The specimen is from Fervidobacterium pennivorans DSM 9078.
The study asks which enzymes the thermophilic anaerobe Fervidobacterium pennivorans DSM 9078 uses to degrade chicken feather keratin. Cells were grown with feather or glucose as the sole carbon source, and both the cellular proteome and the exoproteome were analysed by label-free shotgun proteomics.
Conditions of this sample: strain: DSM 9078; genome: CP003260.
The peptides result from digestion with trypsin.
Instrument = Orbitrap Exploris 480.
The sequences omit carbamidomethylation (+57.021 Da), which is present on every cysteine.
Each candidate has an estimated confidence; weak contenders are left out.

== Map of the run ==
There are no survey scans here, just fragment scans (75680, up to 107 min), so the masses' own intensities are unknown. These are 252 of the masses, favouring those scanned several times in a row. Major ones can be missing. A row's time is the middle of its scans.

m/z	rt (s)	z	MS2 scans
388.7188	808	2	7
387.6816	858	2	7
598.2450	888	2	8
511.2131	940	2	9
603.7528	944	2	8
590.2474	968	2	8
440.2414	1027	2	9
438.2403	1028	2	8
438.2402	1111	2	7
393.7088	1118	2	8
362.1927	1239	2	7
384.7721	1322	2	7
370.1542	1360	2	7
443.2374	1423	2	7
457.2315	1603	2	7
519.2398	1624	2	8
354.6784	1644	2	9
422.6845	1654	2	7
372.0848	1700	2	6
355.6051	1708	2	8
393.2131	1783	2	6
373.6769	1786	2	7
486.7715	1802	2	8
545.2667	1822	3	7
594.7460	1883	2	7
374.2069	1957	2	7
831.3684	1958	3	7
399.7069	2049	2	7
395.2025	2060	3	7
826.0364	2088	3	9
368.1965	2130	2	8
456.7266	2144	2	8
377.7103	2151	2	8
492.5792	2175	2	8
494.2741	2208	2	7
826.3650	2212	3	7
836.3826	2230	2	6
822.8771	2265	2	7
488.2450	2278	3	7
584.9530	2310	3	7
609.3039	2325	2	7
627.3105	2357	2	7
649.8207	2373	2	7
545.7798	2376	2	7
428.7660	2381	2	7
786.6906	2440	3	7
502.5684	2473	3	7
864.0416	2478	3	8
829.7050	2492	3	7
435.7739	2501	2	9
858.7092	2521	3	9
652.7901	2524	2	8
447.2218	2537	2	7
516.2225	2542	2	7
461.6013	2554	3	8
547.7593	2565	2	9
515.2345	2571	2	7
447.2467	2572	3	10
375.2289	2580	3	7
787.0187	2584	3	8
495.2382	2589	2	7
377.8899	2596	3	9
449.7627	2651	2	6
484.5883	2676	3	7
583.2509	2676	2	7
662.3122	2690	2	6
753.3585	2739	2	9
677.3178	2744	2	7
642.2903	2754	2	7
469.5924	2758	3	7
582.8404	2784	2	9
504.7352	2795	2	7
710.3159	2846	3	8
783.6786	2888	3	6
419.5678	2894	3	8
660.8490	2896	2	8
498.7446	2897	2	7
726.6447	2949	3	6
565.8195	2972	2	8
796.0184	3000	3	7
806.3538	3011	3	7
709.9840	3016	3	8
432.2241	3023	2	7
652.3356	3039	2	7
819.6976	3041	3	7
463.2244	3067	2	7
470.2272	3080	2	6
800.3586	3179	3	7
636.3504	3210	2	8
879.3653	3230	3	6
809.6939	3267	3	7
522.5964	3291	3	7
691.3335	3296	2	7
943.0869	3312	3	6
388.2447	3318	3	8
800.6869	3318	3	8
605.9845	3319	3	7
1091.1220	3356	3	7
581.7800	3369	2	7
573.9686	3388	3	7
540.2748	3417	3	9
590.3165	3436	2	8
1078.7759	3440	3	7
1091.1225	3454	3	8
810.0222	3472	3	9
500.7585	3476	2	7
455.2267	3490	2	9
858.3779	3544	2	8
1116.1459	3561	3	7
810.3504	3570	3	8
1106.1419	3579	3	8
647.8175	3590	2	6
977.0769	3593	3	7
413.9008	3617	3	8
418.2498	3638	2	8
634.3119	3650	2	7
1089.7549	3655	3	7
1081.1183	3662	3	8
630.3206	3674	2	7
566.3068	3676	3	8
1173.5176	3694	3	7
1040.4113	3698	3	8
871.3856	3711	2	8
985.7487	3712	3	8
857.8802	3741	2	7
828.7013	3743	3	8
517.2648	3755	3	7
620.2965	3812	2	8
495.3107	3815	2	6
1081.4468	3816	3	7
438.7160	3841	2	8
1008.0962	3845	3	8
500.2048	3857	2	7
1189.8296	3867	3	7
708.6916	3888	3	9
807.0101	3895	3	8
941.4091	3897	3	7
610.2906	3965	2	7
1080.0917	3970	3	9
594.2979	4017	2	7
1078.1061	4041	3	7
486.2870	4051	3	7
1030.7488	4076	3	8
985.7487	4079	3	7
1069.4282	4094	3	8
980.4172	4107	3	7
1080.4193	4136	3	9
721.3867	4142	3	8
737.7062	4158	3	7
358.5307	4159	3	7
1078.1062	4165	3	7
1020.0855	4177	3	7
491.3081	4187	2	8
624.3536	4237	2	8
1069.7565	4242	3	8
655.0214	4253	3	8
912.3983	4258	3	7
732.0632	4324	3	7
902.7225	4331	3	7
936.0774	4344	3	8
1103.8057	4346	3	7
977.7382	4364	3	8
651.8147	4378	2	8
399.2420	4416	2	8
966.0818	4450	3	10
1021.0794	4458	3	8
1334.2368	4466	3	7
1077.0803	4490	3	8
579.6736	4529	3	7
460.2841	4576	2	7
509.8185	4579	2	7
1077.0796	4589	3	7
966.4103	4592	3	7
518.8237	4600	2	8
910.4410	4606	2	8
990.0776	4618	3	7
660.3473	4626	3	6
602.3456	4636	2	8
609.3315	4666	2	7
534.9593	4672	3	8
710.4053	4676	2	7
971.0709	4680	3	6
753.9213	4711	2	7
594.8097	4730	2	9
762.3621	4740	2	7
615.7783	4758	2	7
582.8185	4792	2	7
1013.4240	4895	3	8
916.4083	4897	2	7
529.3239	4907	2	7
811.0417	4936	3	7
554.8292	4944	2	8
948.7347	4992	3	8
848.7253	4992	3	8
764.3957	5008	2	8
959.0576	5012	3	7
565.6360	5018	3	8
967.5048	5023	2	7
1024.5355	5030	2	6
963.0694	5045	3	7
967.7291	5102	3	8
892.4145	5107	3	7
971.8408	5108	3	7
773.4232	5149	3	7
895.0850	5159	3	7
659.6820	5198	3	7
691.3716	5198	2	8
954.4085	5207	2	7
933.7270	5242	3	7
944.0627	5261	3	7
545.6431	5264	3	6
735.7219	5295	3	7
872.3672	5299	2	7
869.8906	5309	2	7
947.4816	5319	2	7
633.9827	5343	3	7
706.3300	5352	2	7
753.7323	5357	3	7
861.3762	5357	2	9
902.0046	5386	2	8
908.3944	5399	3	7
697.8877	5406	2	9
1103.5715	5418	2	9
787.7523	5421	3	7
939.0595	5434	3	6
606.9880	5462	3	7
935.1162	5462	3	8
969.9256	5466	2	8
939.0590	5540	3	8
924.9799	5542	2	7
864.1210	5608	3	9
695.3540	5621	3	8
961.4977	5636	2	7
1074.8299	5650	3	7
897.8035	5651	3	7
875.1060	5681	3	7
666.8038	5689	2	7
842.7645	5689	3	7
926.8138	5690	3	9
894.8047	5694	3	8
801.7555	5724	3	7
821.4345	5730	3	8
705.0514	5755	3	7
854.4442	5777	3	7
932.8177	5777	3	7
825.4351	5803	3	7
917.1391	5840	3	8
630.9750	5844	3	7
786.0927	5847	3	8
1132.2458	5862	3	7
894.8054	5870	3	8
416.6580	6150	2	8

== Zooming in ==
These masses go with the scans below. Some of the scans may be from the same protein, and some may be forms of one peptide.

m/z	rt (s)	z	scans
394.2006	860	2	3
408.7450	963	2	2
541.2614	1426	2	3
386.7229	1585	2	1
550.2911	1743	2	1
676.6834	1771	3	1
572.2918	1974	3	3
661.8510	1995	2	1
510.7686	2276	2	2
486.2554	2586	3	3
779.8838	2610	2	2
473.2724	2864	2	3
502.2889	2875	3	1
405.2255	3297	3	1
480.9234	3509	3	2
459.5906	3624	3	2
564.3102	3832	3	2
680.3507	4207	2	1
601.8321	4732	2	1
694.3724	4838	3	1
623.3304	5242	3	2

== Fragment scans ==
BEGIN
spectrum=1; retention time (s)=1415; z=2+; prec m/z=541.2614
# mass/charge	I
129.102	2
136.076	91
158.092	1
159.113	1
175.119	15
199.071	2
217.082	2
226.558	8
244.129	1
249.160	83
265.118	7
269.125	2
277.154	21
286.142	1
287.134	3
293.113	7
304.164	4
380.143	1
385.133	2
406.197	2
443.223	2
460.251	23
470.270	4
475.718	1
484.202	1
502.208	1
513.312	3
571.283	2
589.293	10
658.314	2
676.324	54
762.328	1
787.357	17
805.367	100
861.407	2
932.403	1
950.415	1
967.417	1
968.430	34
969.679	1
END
Sequences that fit:
1. LYESEGVER: 0.99
From: ABC-type sugar transport system, periplasmic component (Ferpe_0448, H9UAP5)
Assigned peaks: 136.08 imm(Y), 158.09 y1-NH3+, 175.12 y1+, 199.07 internal ES-H2O, 217.08 internal ES, 249.16 a2+, 265.12 internal YE-CO, 277.15 b2+, 286.14 y5-H2O++, 287.13 y2-NH3+, 293.11 internal YE, 304.16 y2+, 380.14 internal YES, 406.20 b3+, 443.22 y4-NH3+, 460.25 y4+, 475.72 y8-H2O++, 571.28 y5-H2O+, 589.29 y5+, 658.31 y6-H2O+, 676.32 y6+, 787.36 y7-H2O+, 805.37 y7+, 950.42 y8-H2O+, 968.43 y8+

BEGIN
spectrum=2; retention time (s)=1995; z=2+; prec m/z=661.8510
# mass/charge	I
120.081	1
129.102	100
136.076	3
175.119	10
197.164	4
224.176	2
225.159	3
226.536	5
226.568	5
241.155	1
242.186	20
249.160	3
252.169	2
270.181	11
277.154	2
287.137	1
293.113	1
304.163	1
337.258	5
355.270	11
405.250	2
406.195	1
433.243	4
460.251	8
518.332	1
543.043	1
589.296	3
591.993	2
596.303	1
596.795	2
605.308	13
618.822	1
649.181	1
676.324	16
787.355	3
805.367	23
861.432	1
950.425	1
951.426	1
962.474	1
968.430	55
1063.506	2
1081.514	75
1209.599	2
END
Relative to scan 1, the neutral mass is about 241.18 Da heavier. The peaks in common include that scan's y1+, y2+, y4+, y5+, y6+, y7+ and y8+. Moved by the same mass: that scan's b2+ to 518.33 (b4+ here).
Sequences that fit:
1. LKLYESEGVER: 0.99
From: ABC-type sugar transport system, periplasmic component (Ferpe_0448, H9UAP5)
Assigned peaks: 136.08 imm(Y), 175.12 y1+, 224.18 b2-H2O+, 225.16 b2-NH3+, 242.19 b2+, 249.16 internal LY-CO, 277.15 internal LY, 287.14 y2-NH3+, 293.11 internal YE, 304.16 y2+, 337.26 b3-H2O+, 355.27 b3+, 405.25 internal KLY, 406.20 internal LYE, 460.25 y4+, 518.33 b4+, 589.30 y5+, 596.30 y10-H2O++, 596.80 y10-NH3++, 605.31 y10++, 676.32 y6+, 787.36 y7-H2O+, 805.37 y7+, 950.43 y8-H2O+, 951.43 y8-H2O+ isotope, 968.43 y8+, 1063.51 y9-H2O+, 1081.51 y9+, 1209.60 y10+

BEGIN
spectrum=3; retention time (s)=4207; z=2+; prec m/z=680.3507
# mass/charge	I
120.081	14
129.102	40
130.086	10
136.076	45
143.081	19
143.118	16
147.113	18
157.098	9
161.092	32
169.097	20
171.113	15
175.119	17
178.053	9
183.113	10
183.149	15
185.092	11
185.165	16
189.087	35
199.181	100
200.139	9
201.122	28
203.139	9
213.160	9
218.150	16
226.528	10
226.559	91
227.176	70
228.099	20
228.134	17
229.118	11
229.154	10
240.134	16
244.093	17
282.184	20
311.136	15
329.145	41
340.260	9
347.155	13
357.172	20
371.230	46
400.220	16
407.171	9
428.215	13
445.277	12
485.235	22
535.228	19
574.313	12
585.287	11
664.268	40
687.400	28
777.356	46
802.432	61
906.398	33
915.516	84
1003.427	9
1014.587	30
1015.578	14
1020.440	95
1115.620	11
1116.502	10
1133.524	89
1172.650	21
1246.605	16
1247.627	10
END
Sequences that fit: unidentified

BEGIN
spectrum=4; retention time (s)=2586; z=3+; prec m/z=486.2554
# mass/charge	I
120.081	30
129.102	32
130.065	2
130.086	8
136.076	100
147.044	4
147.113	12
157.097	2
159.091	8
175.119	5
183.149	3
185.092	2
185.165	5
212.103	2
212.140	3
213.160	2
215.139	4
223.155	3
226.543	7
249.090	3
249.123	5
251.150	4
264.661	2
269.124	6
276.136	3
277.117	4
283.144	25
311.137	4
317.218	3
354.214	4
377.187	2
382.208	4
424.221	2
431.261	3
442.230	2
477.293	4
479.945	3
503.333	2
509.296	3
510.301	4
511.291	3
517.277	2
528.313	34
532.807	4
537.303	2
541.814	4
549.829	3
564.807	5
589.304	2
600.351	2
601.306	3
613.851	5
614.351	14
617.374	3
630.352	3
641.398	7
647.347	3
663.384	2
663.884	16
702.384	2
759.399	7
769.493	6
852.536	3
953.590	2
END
Sequences that fit:
1. YFETM[Oxidation]KIPNGIK: 0.99
From: ABC-type sugar transport system, periplasmic component (Ferpe_0448, H9UAP5)
Assigned peaks: 120.08 imm(F), 129.10 y1-H2O+, 130.09 y1-NH3+, 136.08 imm(Y), 147.11 y1+, 212.10 internal PN, 249.09 internal TM[Oxidation], 249.12 internal FE-CO, 264.66 y5++, 269.12 internal PNG, 276.14 internal M[Oxidation]K, 277.12 internal FE, 283.14 a2+, 311.14 b2+, 317.22 y3+, 377.19 internal TM[Oxidation]K, 382.21 internal IPNG, 431.26 y4+, 477.29 y9-CH4SO++, 509.30 y9++, 511.29 y5-NH3+, 528.31 y5+, 564.81 y10-H2O++, 641.40 y6+, 647.35 y11++, 769.49 y7+, 852.54 y8-CH4SO+

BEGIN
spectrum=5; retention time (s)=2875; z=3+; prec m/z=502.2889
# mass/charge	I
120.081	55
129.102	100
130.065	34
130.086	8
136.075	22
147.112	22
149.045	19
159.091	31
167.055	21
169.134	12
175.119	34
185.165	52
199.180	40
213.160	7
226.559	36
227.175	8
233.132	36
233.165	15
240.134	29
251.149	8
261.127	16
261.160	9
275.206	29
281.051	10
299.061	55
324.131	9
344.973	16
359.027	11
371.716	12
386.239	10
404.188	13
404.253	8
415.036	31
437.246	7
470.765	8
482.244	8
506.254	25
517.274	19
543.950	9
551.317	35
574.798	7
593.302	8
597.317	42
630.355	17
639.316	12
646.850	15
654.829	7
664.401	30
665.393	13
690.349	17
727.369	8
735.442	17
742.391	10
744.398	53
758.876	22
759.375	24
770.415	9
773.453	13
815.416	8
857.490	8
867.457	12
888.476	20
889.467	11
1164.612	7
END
Sequences that fit:
1. VIKENWAIFEKK: 0.99
From: ABC-type sugar transport system, periplasmic component (Ferpe_0448, H9UAP5)
Assigned peaks: 120.08 imm(F), 129.10 y1-H2O+, 130.09 y1-NH3+, 147.11 y1+, 159.09 imm(W), 185.17 a2+, 213.16 b2+, 275.21 y2+, 386.24 y3-H2O+, 404.25 y3+, 551.32 y4+, 646.85 y10++, 664.40 y5+, 735.44 y6+, 770.42 b6+, 1164.61 y9+
Likely co-fragmented peptide: M[Oxidation]LNILNDR (2+), giving 175.12 y1+, 261.13 b2+, 404.19 y3+, 517.27 y4+, 630.36 y5+, 744.40 y6+

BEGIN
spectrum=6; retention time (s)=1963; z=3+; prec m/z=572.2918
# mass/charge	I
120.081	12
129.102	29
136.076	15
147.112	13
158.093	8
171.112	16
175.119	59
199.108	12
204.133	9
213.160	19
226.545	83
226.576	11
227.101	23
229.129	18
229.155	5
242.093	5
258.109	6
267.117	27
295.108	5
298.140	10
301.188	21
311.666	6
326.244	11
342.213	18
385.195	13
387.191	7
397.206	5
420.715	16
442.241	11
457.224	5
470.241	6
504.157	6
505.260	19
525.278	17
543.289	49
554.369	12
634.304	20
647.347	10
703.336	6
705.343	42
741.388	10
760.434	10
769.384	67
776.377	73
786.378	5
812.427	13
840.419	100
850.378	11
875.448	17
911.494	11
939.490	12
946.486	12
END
Sequences that fit:
1. RGEVTPEAVAAETQEK: 0.99
From: ABC-type sugar transport system, periplasmic component (Ferpe_0448, H9UAP5)
Assigned peaks: 129.10 y1-H2O+, 147.11 y1+, 171.11 internal AV, 199.11 internal TP, 227.10 internal PE, 258.11 internal QE, 298.14 internal PEA, 311.67 b6-H2O++, 385.20 b7++, 387.19 y3-NH3+, 397.21 internal PEAV, 420.72 b8++, 442.24 b4+, 505.26 y4+, 525.28 b5-H2O+, 543.29 b5+, 634.30 y5+, 705.34 y6+, 741.39 a7+, 769.38 b7+, 776.38 y7+, 812.43 a8+, 840.42 b8+, 875.45 y8+, 911.49 a9+, 939.49 b9+, 946.49 y9+

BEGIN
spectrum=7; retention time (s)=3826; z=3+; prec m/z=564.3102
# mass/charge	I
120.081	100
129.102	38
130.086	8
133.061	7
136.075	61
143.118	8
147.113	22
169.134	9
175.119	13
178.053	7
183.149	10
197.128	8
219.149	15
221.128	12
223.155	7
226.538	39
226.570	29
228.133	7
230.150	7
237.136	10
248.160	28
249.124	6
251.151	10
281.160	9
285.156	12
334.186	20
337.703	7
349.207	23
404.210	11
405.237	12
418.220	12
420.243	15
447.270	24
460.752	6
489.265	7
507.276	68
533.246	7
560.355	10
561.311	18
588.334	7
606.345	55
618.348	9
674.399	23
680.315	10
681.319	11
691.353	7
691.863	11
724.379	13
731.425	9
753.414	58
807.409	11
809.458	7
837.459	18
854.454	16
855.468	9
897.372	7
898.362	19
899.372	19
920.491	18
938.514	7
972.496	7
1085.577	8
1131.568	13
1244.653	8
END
Sequences that fit:
1. LPVHINYTFVSATTK: 0.99
From: ABC-type sugar transport system, periplasmic component (Ferpe_0448, H9UAP5)
Assigned peaks: 120.08 imm(F), 129.10 y1-H2O+, 130.09 y1-NH3+, 136.08 imm(Y), 147.11 y1+, 169.13 internal PV-CO, 183.15 a2+, 197.13 internal PV, 221.13 internal TF-CO, 223.16 internal HI-CO, 228.13 internal IN, 230.15 y2-H2O+, 237.14 internal VH, 248.16 y2+, 249.12 internal TF, 251.15 internal HI, 334.19 internal PVH, 337.70 b6++, 349.21 y3+, 420.24 y4+, 447.27 b4+, 460.75 b8-H2O++, 489.27 y5-H2O+, 507.28 y5+, 560.36 b5+, 561.31 internal PVHIN, 588.33 y6-H2O+, 606.35 y6+, 674.40 b6+, 691.35 y12++, 724.38 internal PVHINY, 753.41 y7+, 837.46 b7+, 854.45 y8+, 920.49 b8-H2O+, 938.51 b8+, 1085.58 b9+, 1131.57 y10+, 1244.65 y11+

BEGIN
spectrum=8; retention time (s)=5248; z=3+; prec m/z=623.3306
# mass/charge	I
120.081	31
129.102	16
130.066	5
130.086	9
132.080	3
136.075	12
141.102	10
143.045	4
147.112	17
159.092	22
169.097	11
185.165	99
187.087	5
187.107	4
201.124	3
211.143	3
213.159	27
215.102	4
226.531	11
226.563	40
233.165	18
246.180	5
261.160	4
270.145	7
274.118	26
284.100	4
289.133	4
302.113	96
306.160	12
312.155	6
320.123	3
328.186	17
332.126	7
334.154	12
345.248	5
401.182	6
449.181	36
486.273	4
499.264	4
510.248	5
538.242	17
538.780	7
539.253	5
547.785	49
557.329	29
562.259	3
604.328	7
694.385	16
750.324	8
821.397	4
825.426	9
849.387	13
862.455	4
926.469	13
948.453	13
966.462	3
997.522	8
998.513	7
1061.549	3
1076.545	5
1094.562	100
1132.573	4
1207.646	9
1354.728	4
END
Sequences that fit:
1. LVDWFIPATMHPDVVK: 0.99
From: ABC-type sugar transport system, periplasmic component (Ferpe_0448, H9UAP5)
Assigned peaks: 120.08 imm(F), 129.10 y1-H2O+, 130.09 y1-NH3+, 141.10 internal PA-CO, 147.11 y1+, 159.09 imm(W), 169.10 internal PA, 185.17 a2+, 187.11 internal VD-CO, 211.14 internal IP, 213.16 b2+, 215.10 internal VD, 233.17 internal FI-CO, 246.18 y2+, 261.16 internal FI, 270.15 internal PAT, 274.12 internal DW-CO, 302.11 internal DW, 306.16 internal WF-CO, 312.16 internal PDV, 328.19 b3+, 334.15 internal WF, 345.25 y3+, 401.18 internal VDW, 449.18 internal DWF, 499.26 y9++, 538.24 internal PATMH, 538.78 y10-H2O++, 547.79 y10++, 557.33 y5+, 604.33 y11++, 694.39 y6+, 825.43 y7+, 926.47 y8+, 997.52 y9+, 1076.55 y10-H2O+, 1094.56 y10+, 1207.65 y11+, 1354.73 y12+

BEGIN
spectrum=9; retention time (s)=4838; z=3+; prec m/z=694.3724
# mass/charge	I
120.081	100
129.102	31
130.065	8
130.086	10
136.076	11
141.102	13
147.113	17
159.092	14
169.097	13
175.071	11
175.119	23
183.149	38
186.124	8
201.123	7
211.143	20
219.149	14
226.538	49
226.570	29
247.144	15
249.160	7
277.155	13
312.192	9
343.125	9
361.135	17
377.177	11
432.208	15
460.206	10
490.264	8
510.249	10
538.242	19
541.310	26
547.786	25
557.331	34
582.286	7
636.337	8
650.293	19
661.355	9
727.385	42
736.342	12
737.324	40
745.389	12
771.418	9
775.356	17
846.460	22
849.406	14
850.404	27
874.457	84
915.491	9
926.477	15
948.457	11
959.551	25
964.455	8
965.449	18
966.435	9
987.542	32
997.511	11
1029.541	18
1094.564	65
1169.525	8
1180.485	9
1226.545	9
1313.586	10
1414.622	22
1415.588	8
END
Compared with scan 8, the neutral mass is about 213.13 Da heavier. Shared peaks include that scan's y1+, y5+, y8+, y9+, y10+ and y10++. Shifted by that mass: scan 8's b3+ to 541.31 (b5+ here).
Sequences that fit:
1. GRLVDWFIPATMHPDVVK: 0.90
From: ABC-type sugar transport system, periplasmic component (Ferpe_0448, H9UAP5)
Assigned peaks: 120.08 imm(F), 129.10 y1-H2O+, 130.09 y1-NH3+, 147.11 y1+, 159.09 imm(W), 538.24 internal PATMH, 541.31 b5+, 547.79 y10++, 557.33 y5+, 727.39 b6+, 846.46 a7+, 874.46 b7+, 926.48 y8+, 959.55 a8+, 987.54 b8+, 997.51 y9+, 1094.56 y10+

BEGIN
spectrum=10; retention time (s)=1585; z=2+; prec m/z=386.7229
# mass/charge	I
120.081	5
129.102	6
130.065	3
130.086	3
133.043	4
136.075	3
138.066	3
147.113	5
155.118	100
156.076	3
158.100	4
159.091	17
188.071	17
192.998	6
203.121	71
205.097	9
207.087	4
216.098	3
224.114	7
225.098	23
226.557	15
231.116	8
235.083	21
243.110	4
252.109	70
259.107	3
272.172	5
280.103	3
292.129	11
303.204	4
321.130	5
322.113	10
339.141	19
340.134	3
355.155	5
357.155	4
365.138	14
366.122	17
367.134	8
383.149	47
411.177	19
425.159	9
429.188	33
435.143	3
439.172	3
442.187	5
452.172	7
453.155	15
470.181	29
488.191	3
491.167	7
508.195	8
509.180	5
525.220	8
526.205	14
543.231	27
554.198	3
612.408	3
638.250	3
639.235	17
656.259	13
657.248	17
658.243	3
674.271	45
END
Sequences that fit:
1. CPVIGVK: 0.90
From: NAD kinase (nadK, H9UAJ3)
Assigned peaks: 129.10 y1-H2O+, 130.09 y1-NH3+, 133.04 a1+, 147.11 y1+, 303.20 y3+, 357.16 b3+, 612.41 y6+

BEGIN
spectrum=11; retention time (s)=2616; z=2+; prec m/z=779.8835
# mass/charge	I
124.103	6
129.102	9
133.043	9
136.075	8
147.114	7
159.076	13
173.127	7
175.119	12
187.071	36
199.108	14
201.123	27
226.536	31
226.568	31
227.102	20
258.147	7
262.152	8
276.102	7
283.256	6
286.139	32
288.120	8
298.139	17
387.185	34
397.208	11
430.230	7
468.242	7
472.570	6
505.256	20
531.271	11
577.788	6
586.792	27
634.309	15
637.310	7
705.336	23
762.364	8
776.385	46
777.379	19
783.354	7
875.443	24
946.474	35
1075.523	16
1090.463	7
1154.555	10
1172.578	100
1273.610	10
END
Compared with scan 6, this peptide measures about 156.10 Da lighter. Recurring here: that scan's y1+, y4+, y5+, y6+, y7+, y8+ and y9+. Moved by the same mass: that scan's b4+ to 286.14 (b3+ here), b5+ to 387.19 (b4+ here).
Sequences that fit:
1. GEVTPEAVAAETQEK: 0.99
From: ABC-type sugar transport system, periplasmic component (Ferpe_0448, H9UAP5)
Assigned peaks: 129.10 y1-H2O+, 147.11 y1+, 159.08 a2+, 173.13 internal VT-CO, 187.07 b2+, 199.11 internal TP, 201.12 internal VT, 227.10 internal PE, 258.15 a3+, 286.14 b3+, 298.14 internal PEA, 387.19 b4+, 397.21 internal PEAV, 468.24 internal PEAVA, 505.26 y4+, 577.79 y11-H2O++, 586.79 y11++, 634.31 y5+, 637.31 y12++, 705.34 y6+, 776.39 y7+, 875.44 y8+, 946.47 y9+, 1075.52 y10+, 1154.56 y11-H2O+, 1172.58 y11+, 1273.61 y12+

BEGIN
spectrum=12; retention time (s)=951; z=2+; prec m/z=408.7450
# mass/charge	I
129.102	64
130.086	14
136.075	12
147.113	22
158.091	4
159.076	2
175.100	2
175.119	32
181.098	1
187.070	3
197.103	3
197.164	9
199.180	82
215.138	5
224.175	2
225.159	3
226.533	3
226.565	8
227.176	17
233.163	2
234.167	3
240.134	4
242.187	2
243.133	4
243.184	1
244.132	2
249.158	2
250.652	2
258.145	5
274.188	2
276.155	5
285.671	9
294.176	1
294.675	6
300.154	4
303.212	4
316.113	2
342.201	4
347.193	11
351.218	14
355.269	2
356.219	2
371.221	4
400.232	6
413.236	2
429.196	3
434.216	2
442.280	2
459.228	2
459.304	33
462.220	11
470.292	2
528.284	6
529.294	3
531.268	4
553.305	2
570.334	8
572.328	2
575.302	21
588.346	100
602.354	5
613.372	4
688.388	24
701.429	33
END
Sequences that fit:
1. KLIDAEK: 0.99
From: ABC-type sugar transport system, periplasmic component (Ferpe_0448, H9UAP5)
Assigned peaks: 129.10 y1-H2O+, 130.09 y1-NH3+, 147.11 y1+, 224.18 b2-H2O+, 225.16 b2-NH3+, 242.19 b2+, 258.15 y2-H2O+, 276.16 y2+, 347.19 y3+, 355.27 b3+, 400.23 precursor-NH3++, 462.22 y4+, 470.29 b4+, 575.30 y5+, 688.39 y6+

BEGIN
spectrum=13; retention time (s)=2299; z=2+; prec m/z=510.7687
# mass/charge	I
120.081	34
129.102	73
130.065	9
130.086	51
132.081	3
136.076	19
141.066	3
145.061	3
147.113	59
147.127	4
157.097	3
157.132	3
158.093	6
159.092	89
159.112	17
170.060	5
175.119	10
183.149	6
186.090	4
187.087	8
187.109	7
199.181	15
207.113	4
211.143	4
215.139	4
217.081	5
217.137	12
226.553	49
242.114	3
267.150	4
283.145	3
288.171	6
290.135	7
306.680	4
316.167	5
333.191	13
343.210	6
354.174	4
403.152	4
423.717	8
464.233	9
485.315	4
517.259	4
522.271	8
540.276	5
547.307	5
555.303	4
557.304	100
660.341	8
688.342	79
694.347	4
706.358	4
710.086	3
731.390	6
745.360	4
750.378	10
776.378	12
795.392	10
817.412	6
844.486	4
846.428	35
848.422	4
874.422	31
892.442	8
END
Sequences that fit:
1. SVRVDMWK: 0.99
From: ABC-type sugar transport system, periplasmic component (Ferpe_0448, H9UAP5)
Assigned peaks: 129.10 y1-H2O+, 130.09 y1-NH3+, 147.11 y1+, 159.09 imm(W), 159.11 a2+, 187.11 b2+, 290.14 y4++, 316.17 y2-NH3+, 333.19 y2+, 343.21 b3+, 464.23 y3+, 540.28 b5-NH3+, 557.30 b5+, 688.34 b6+, 817.41 y6-NH3+, 846.43 a7+, 874.42 b7+

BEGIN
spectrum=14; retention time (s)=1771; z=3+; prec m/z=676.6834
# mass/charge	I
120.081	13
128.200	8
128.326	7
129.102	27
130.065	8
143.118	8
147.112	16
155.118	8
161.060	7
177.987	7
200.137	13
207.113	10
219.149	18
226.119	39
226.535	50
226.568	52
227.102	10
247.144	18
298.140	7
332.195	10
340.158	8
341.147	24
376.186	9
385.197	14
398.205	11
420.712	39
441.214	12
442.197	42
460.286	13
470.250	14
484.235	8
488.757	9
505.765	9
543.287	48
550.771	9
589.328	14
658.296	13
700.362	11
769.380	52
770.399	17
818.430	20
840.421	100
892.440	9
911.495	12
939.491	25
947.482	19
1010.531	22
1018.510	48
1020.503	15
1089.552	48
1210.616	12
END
Relative to scan 6, this peptide measures about 313.17 Da heavier. The peaks in common include scan 6's b5+, b7+, b7++, b8+, b8++, b9+ and y1+. Shifted by that mass: that scan's y4+ to 818.43 (y7+ here), y5+ to 947.48 (y8+ here), y6+ to 1018.51 (y9+ here), y7+ to 1089.55 (y10+ here).
Sequences that fit:
1. RGEVTPEAVAAETQEKANK: 0.99
From: ABC-type sugar transport system, periplasmic component (Ferpe_0448, H9UAP5)
Assigned peaks: 129.10 y1-H2O+, 147.11 y1+, 200.14 internal KA, 227.10 internal PE, 298.14 internal PEA, 332.20 y3+, 376.19 b7-H2O++, 385.20 b7++, 420.71 b8++, 460.29 y4+, 470.25 b9++, 505.77 b10++, 543.29 b5+, 589.33 y5+, 700.36 y6-NH3+, 769.38 b7+, 818.43 y7+, 840.42 b8+, 911.50 a9+, 939.49 b9+, 947.48 y8+, 1010.53 b10+, 1018.51 y9+, 1089.55 y10+, 1210.62 b12+

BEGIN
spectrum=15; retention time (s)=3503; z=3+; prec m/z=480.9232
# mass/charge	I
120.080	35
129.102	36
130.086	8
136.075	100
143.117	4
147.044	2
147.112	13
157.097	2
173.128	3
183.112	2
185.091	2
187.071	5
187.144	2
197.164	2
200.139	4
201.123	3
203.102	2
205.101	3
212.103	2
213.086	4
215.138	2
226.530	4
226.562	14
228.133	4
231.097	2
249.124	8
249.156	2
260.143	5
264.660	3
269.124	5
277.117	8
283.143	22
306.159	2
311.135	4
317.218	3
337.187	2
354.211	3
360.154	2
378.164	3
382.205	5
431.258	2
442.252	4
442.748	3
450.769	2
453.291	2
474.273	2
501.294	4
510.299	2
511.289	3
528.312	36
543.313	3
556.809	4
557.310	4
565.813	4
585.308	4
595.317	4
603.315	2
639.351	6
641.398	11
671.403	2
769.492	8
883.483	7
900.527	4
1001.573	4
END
Compared with scan 4, the neutral mass is about 16.00 Da lighter. Shared peaks include that scan's b2+, y1+, y3+, y4+, y5+, y5++, y6+ and y7+. Moved by the same mass, divided by the ion's charge: that scan's y9++ to 501.29, y11++ to 639.35.
Sequences that fit:
1. YFETMKIPNGIK: 0.99
From: ABC-type sugar transport system, periplasmic component (Ferpe_0448, H9UAP5)
Assigned peaks: 120.08 imm(F), 129.10 y1-H2O+, 130.09 y1-NH3+, 136.08 imm(Y), 147.11 y1+, 203.10 internal ET-CO, 212.10 internal PN, 213.09 internal ET-H2O, 231.10 internal ET, 249.12 internal FE-CO, 260.14 internal MK, 264.66 y5++, 269.12 internal PNG, 277.12 internal FE, 283.14 a2+, 311.14 b2+, 317.22 y3+, 360.15 internal FET-H2O, 378.16 internal FET, 382.21 internal IPNG, 431.26 y4+, 442.25 y8-NH3++, 450.77 y8++, 474.27 internal TMKI, 501.29 y9++, 511.29 y5-NH3+, 528.31 y5+, 556.81 y10-H2O++, 557.31 y10-H2O++ isotope, 565.81 y10++, 639.35 y11++, 641.40 y6+, 769.49 y7+, 900.53 y8+, 1001.57 y9+

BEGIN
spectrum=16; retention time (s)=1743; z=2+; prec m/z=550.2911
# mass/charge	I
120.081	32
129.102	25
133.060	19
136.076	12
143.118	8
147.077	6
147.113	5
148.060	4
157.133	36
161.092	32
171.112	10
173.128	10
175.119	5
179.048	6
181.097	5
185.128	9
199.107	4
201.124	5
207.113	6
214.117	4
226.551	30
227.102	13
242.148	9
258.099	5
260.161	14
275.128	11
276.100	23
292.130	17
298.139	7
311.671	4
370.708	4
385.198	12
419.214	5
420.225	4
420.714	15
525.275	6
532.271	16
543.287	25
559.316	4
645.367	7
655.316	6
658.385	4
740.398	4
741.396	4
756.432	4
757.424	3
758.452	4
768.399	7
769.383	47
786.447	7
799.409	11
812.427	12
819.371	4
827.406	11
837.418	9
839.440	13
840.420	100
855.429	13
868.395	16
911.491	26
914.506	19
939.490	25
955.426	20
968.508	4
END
Relative to scan 6, the neutral mass is about 615.29 Da lighter. The peaks in common include scan 6's b5+, b7+, b7++, b8+, b8++ and b9+. Moved by the same mass: scan 6's y7+ to 161.09 (y2+ here), y8+ to 260.16 (y3+ here).
Sequences that fit:
1. RGEVTPEAVAA: 0.99
From: ABC-type sugar transport system, periplasmic component (Ferpe_0448, H9UAP5)
Assigned peaks: 161.09 y2+, 242.15 y3-H2O+, 260.16 y3+, 298.14 internal PEA, 311.67 b6-H2O++, 385.20 b7++, 420.71 b8++, 525.28 b5-H2O+, 543.29 b5+, 769.38 b7+, 812.43 a8+, 840.42 b8+, 911.49 a9+, 939.49 b9+

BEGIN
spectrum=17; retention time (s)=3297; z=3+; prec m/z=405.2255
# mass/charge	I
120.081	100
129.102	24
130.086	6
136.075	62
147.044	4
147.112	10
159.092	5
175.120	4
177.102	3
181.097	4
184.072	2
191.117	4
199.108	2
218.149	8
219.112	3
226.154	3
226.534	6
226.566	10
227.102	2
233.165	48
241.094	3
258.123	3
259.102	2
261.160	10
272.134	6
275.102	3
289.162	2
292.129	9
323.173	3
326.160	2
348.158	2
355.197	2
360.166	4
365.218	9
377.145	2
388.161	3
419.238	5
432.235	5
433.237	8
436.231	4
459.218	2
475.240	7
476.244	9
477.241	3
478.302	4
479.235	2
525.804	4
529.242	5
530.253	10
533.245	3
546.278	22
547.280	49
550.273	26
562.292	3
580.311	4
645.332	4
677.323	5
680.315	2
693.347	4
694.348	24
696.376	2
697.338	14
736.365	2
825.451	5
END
Sequences that fit:
1. YPKEAFLFAK: 0.99
From: ABC-type sugar transport system, periplasmic component (Ferpe_0448, H9UAP5)
Assigned peaks: 120.08 imm(F), 129.10 y1-H2O+, 130.09 y1-NH3+, 136.08 imm(Y), 147.11 y1+, 218.15 y2+, 355.20 internal PKE, 365.22 y3+, 478.30 y4+, 525.80 y9++, 736.37 b6+, 825.45 y7+

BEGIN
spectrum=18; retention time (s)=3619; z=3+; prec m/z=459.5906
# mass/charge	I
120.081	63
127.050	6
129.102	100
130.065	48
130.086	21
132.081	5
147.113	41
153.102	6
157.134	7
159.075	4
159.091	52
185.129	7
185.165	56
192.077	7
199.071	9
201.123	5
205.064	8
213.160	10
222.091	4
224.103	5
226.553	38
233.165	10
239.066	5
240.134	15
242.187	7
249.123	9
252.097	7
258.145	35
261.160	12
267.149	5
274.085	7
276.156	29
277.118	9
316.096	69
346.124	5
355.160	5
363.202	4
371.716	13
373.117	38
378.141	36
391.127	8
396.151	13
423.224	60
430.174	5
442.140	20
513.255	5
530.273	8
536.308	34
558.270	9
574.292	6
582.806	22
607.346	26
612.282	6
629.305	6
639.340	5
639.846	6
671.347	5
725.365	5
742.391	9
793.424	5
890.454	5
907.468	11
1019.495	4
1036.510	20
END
Relative to scan 5, this peptide measures about 128.09 Da lighter. Shared peaks include scan 5's b2+ and y1+. Shifted by that mass: scan 5's y3+ to 276.16 (y2+ here), y4+ to 423.22 (y3+ here), y5+ to 536.31 (y4+ here), y6+ to 607.35 (y5+ here), y9+ to 1036.51 (y8+ here).
Sequences that fit:
1. VIKENWAIFEK: 0.99
From: ABC-type sugar transport system, periplasmic component (Ferpe_0448, H9UAP5)
Assigned peaks: 120.08 imm(F), 129.10 y1-H2O+, 130.09 y1-NH3+, 147.11 y1+, 157.13 internal AI-CO, 159.09 imm(W), 185.13 internal AI, 185.17 a2+, 213.16 b2+, 233.17 internal IF-CO, 242.19 internal IK, 249.12 internal FE-CO, 258.15 y2-H2O+, 261.16 internal IF, 276.16 y2+, 277.12 internal FE, 423.22 y3+, 430.17 internal ENW, 536.31 y4+, 558.27 internal KENW, 574.29 y9-NH3++, 582.81 y9++, 607.35 y5+, 793.42 y6+, 907.47 y7+, 1036.51 y8+

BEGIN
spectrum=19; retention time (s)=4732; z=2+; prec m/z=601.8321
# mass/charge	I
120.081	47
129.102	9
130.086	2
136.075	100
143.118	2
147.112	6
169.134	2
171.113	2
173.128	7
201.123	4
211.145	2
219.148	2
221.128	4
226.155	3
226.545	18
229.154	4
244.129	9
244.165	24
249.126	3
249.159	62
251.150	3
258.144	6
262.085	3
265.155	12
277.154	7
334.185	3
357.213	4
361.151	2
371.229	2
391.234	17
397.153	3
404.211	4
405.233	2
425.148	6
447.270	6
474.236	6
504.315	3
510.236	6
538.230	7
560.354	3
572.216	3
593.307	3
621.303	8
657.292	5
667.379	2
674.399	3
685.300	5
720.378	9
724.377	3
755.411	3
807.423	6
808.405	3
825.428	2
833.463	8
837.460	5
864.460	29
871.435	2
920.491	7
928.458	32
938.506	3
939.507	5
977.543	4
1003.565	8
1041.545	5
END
Relative to scan 7, this peptide measures about 488.26 Da lighter. Shared peaks include scan 7's b4+, b5+, b6+, b7+ and b8+. Shifted by that mass: scan 7's y7+ to 265.16 (y2+ here).
Sequences that fit:
1. LPVHINYTFV: 0.75
From: ABC-type sugar transport system, periplasmic component (Ferpe_0448, H9UAP5), if the peptide is right
Assigned peaks: 120.08 imm(F), 136.08 imm(Y), 211.15 b2+, 265.16 y2+, 334.19 internal PVH, 447.27 b4+, 560.35 b5+, 674.40 b6+, 724.38 internal PVHINY, 837.46 b7+, 920.49 b8-H2O+, 938.51 b8+

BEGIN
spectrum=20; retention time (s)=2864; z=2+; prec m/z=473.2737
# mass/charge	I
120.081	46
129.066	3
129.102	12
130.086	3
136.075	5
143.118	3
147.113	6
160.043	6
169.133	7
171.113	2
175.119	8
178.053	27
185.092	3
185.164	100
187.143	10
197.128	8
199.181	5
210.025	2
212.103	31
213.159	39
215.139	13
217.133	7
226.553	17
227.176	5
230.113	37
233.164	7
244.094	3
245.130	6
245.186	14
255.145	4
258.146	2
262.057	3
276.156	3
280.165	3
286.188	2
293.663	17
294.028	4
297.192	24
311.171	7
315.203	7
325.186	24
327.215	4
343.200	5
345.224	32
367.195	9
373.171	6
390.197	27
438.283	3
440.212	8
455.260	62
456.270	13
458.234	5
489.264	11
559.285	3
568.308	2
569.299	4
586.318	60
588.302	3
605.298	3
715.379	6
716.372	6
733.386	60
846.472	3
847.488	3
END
Sequences that fit:
1. VIFPVNEK: 0.99
From: ABC-type sugar transport system, periplasmic component (Ferpe_0448, H9UAP5)
Assigned peaks: 120.08 imm(F), 129.10 y1-H2O+, 130.09 y1-NH3+, 147.11 y1+, 169.13 internal PV-CO, 185.16 a2+, 197.13 internal PV, 213.16 b2+, 217.13 internal FP-CO, 244.09 internal NE, 245.13 internal FP, 258.15 y2-H2O+, 276.16 y2+, 293.66 y5++, 311.17 internal PVN, 367.20 y6++, 373.17 y3-NH3+, 390.20 y3+, 440.21 internal PVNE, 489.26 y4+, 568.31 y5-H2O+, 586.32 y5+, 715.38 y6-H2O+, 733.39 y6+, 846.47 y7+

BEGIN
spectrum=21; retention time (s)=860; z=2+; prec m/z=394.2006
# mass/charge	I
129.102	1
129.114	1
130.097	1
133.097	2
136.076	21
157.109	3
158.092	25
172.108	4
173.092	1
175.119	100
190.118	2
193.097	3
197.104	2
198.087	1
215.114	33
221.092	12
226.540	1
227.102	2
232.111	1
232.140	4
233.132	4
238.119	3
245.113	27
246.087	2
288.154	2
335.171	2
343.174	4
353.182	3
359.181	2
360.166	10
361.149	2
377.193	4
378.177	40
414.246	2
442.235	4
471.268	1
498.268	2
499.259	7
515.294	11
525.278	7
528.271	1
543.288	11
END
Sequences that fit: none found

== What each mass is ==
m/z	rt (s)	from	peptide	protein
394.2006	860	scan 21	no label	-
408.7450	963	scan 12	KLIDAEK	ABC-type sugar transport system, periplasmic component (H9UAP5)
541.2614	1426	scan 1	LYESEGVER	ABC-type sugar transport system, periplasmic component (H9UAP5)
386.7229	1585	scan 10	CPVIGVK	nadK
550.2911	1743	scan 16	RGEVTPEAVAA	ABC-type sugar transport system, periplasmic component (H9UAP5)
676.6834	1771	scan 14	RGEVTPEAVAAETQEKANK	ABC-type sugar transport system, periplasmic component (H9UAP5)
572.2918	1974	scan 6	RGEVTPEAVAAETQEK	ABC-type sugar transport system, periplasmic component (H9UAP5)
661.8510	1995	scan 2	LKLYESEGVER	ABC-type sugar transport system, periplasmic component (H9UAP5)
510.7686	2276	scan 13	SVRVDMWK	ABC-type sugar transport system, periplasmic component (H9UAP5)
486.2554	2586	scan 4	YFETM[Oxidation]KIPNGIK	ABC-type sugar transport system, periplasmic component (H9UAP5)
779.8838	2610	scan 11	GEVTPEAVAAETQEK	ABC-type sugar transport system, periplasmic component (H9UAP5)
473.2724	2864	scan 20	VIFPVNEK	ABC-type sugar transport system, periplasmic component (H9UAP5)
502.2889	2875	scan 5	VIKENWAIFEKK	ABC-type sugar transport system, periplasmic component (H9UAP5)
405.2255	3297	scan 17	YPKEAFLFAK	ABC-type sugar transport system, periplasmic component (H9UAP5)
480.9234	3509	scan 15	YFETMKIPNGIK	ABC-type sugar transport system, periplasmic component (H9UAP5)
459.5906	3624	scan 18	VIKENWAIFEK	ABC-type sugar transport system, periplasmic component (H9UAP5)
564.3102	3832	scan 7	LPVHINYTFVSATTK	ABC-type sugar transport system, periplasmic component (H9UAP5)
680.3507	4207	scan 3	no label	-
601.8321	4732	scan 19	LPVHINYTFV (uncertain)	ABC-type sugar transport system, periplasmic component (H9UAP5), if the peptide is right
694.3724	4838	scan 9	GRLVDWFIPATMHPDVVK	ABC-type sugar transport system, periplasmic component (H9UAP5)
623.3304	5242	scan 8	LVDWFIPATMHPDVVK	ABC-type sugar transport system, periplasmic component (H9UAP5)

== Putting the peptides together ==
- Scans 1, 2, 4, 5, 6, 7, 8, 9, 11, 12, 13, 14, 15, 16, 17, 18 and 20: 16 peptides of ABC-type sugar transport system, periplasmic component (Ferpe_0448, H9UAP5). These scans cover residues 299-323, 336-376, 385-392, 404-411 and 414-450 of its 462 residues. Scan 19 may belong here too.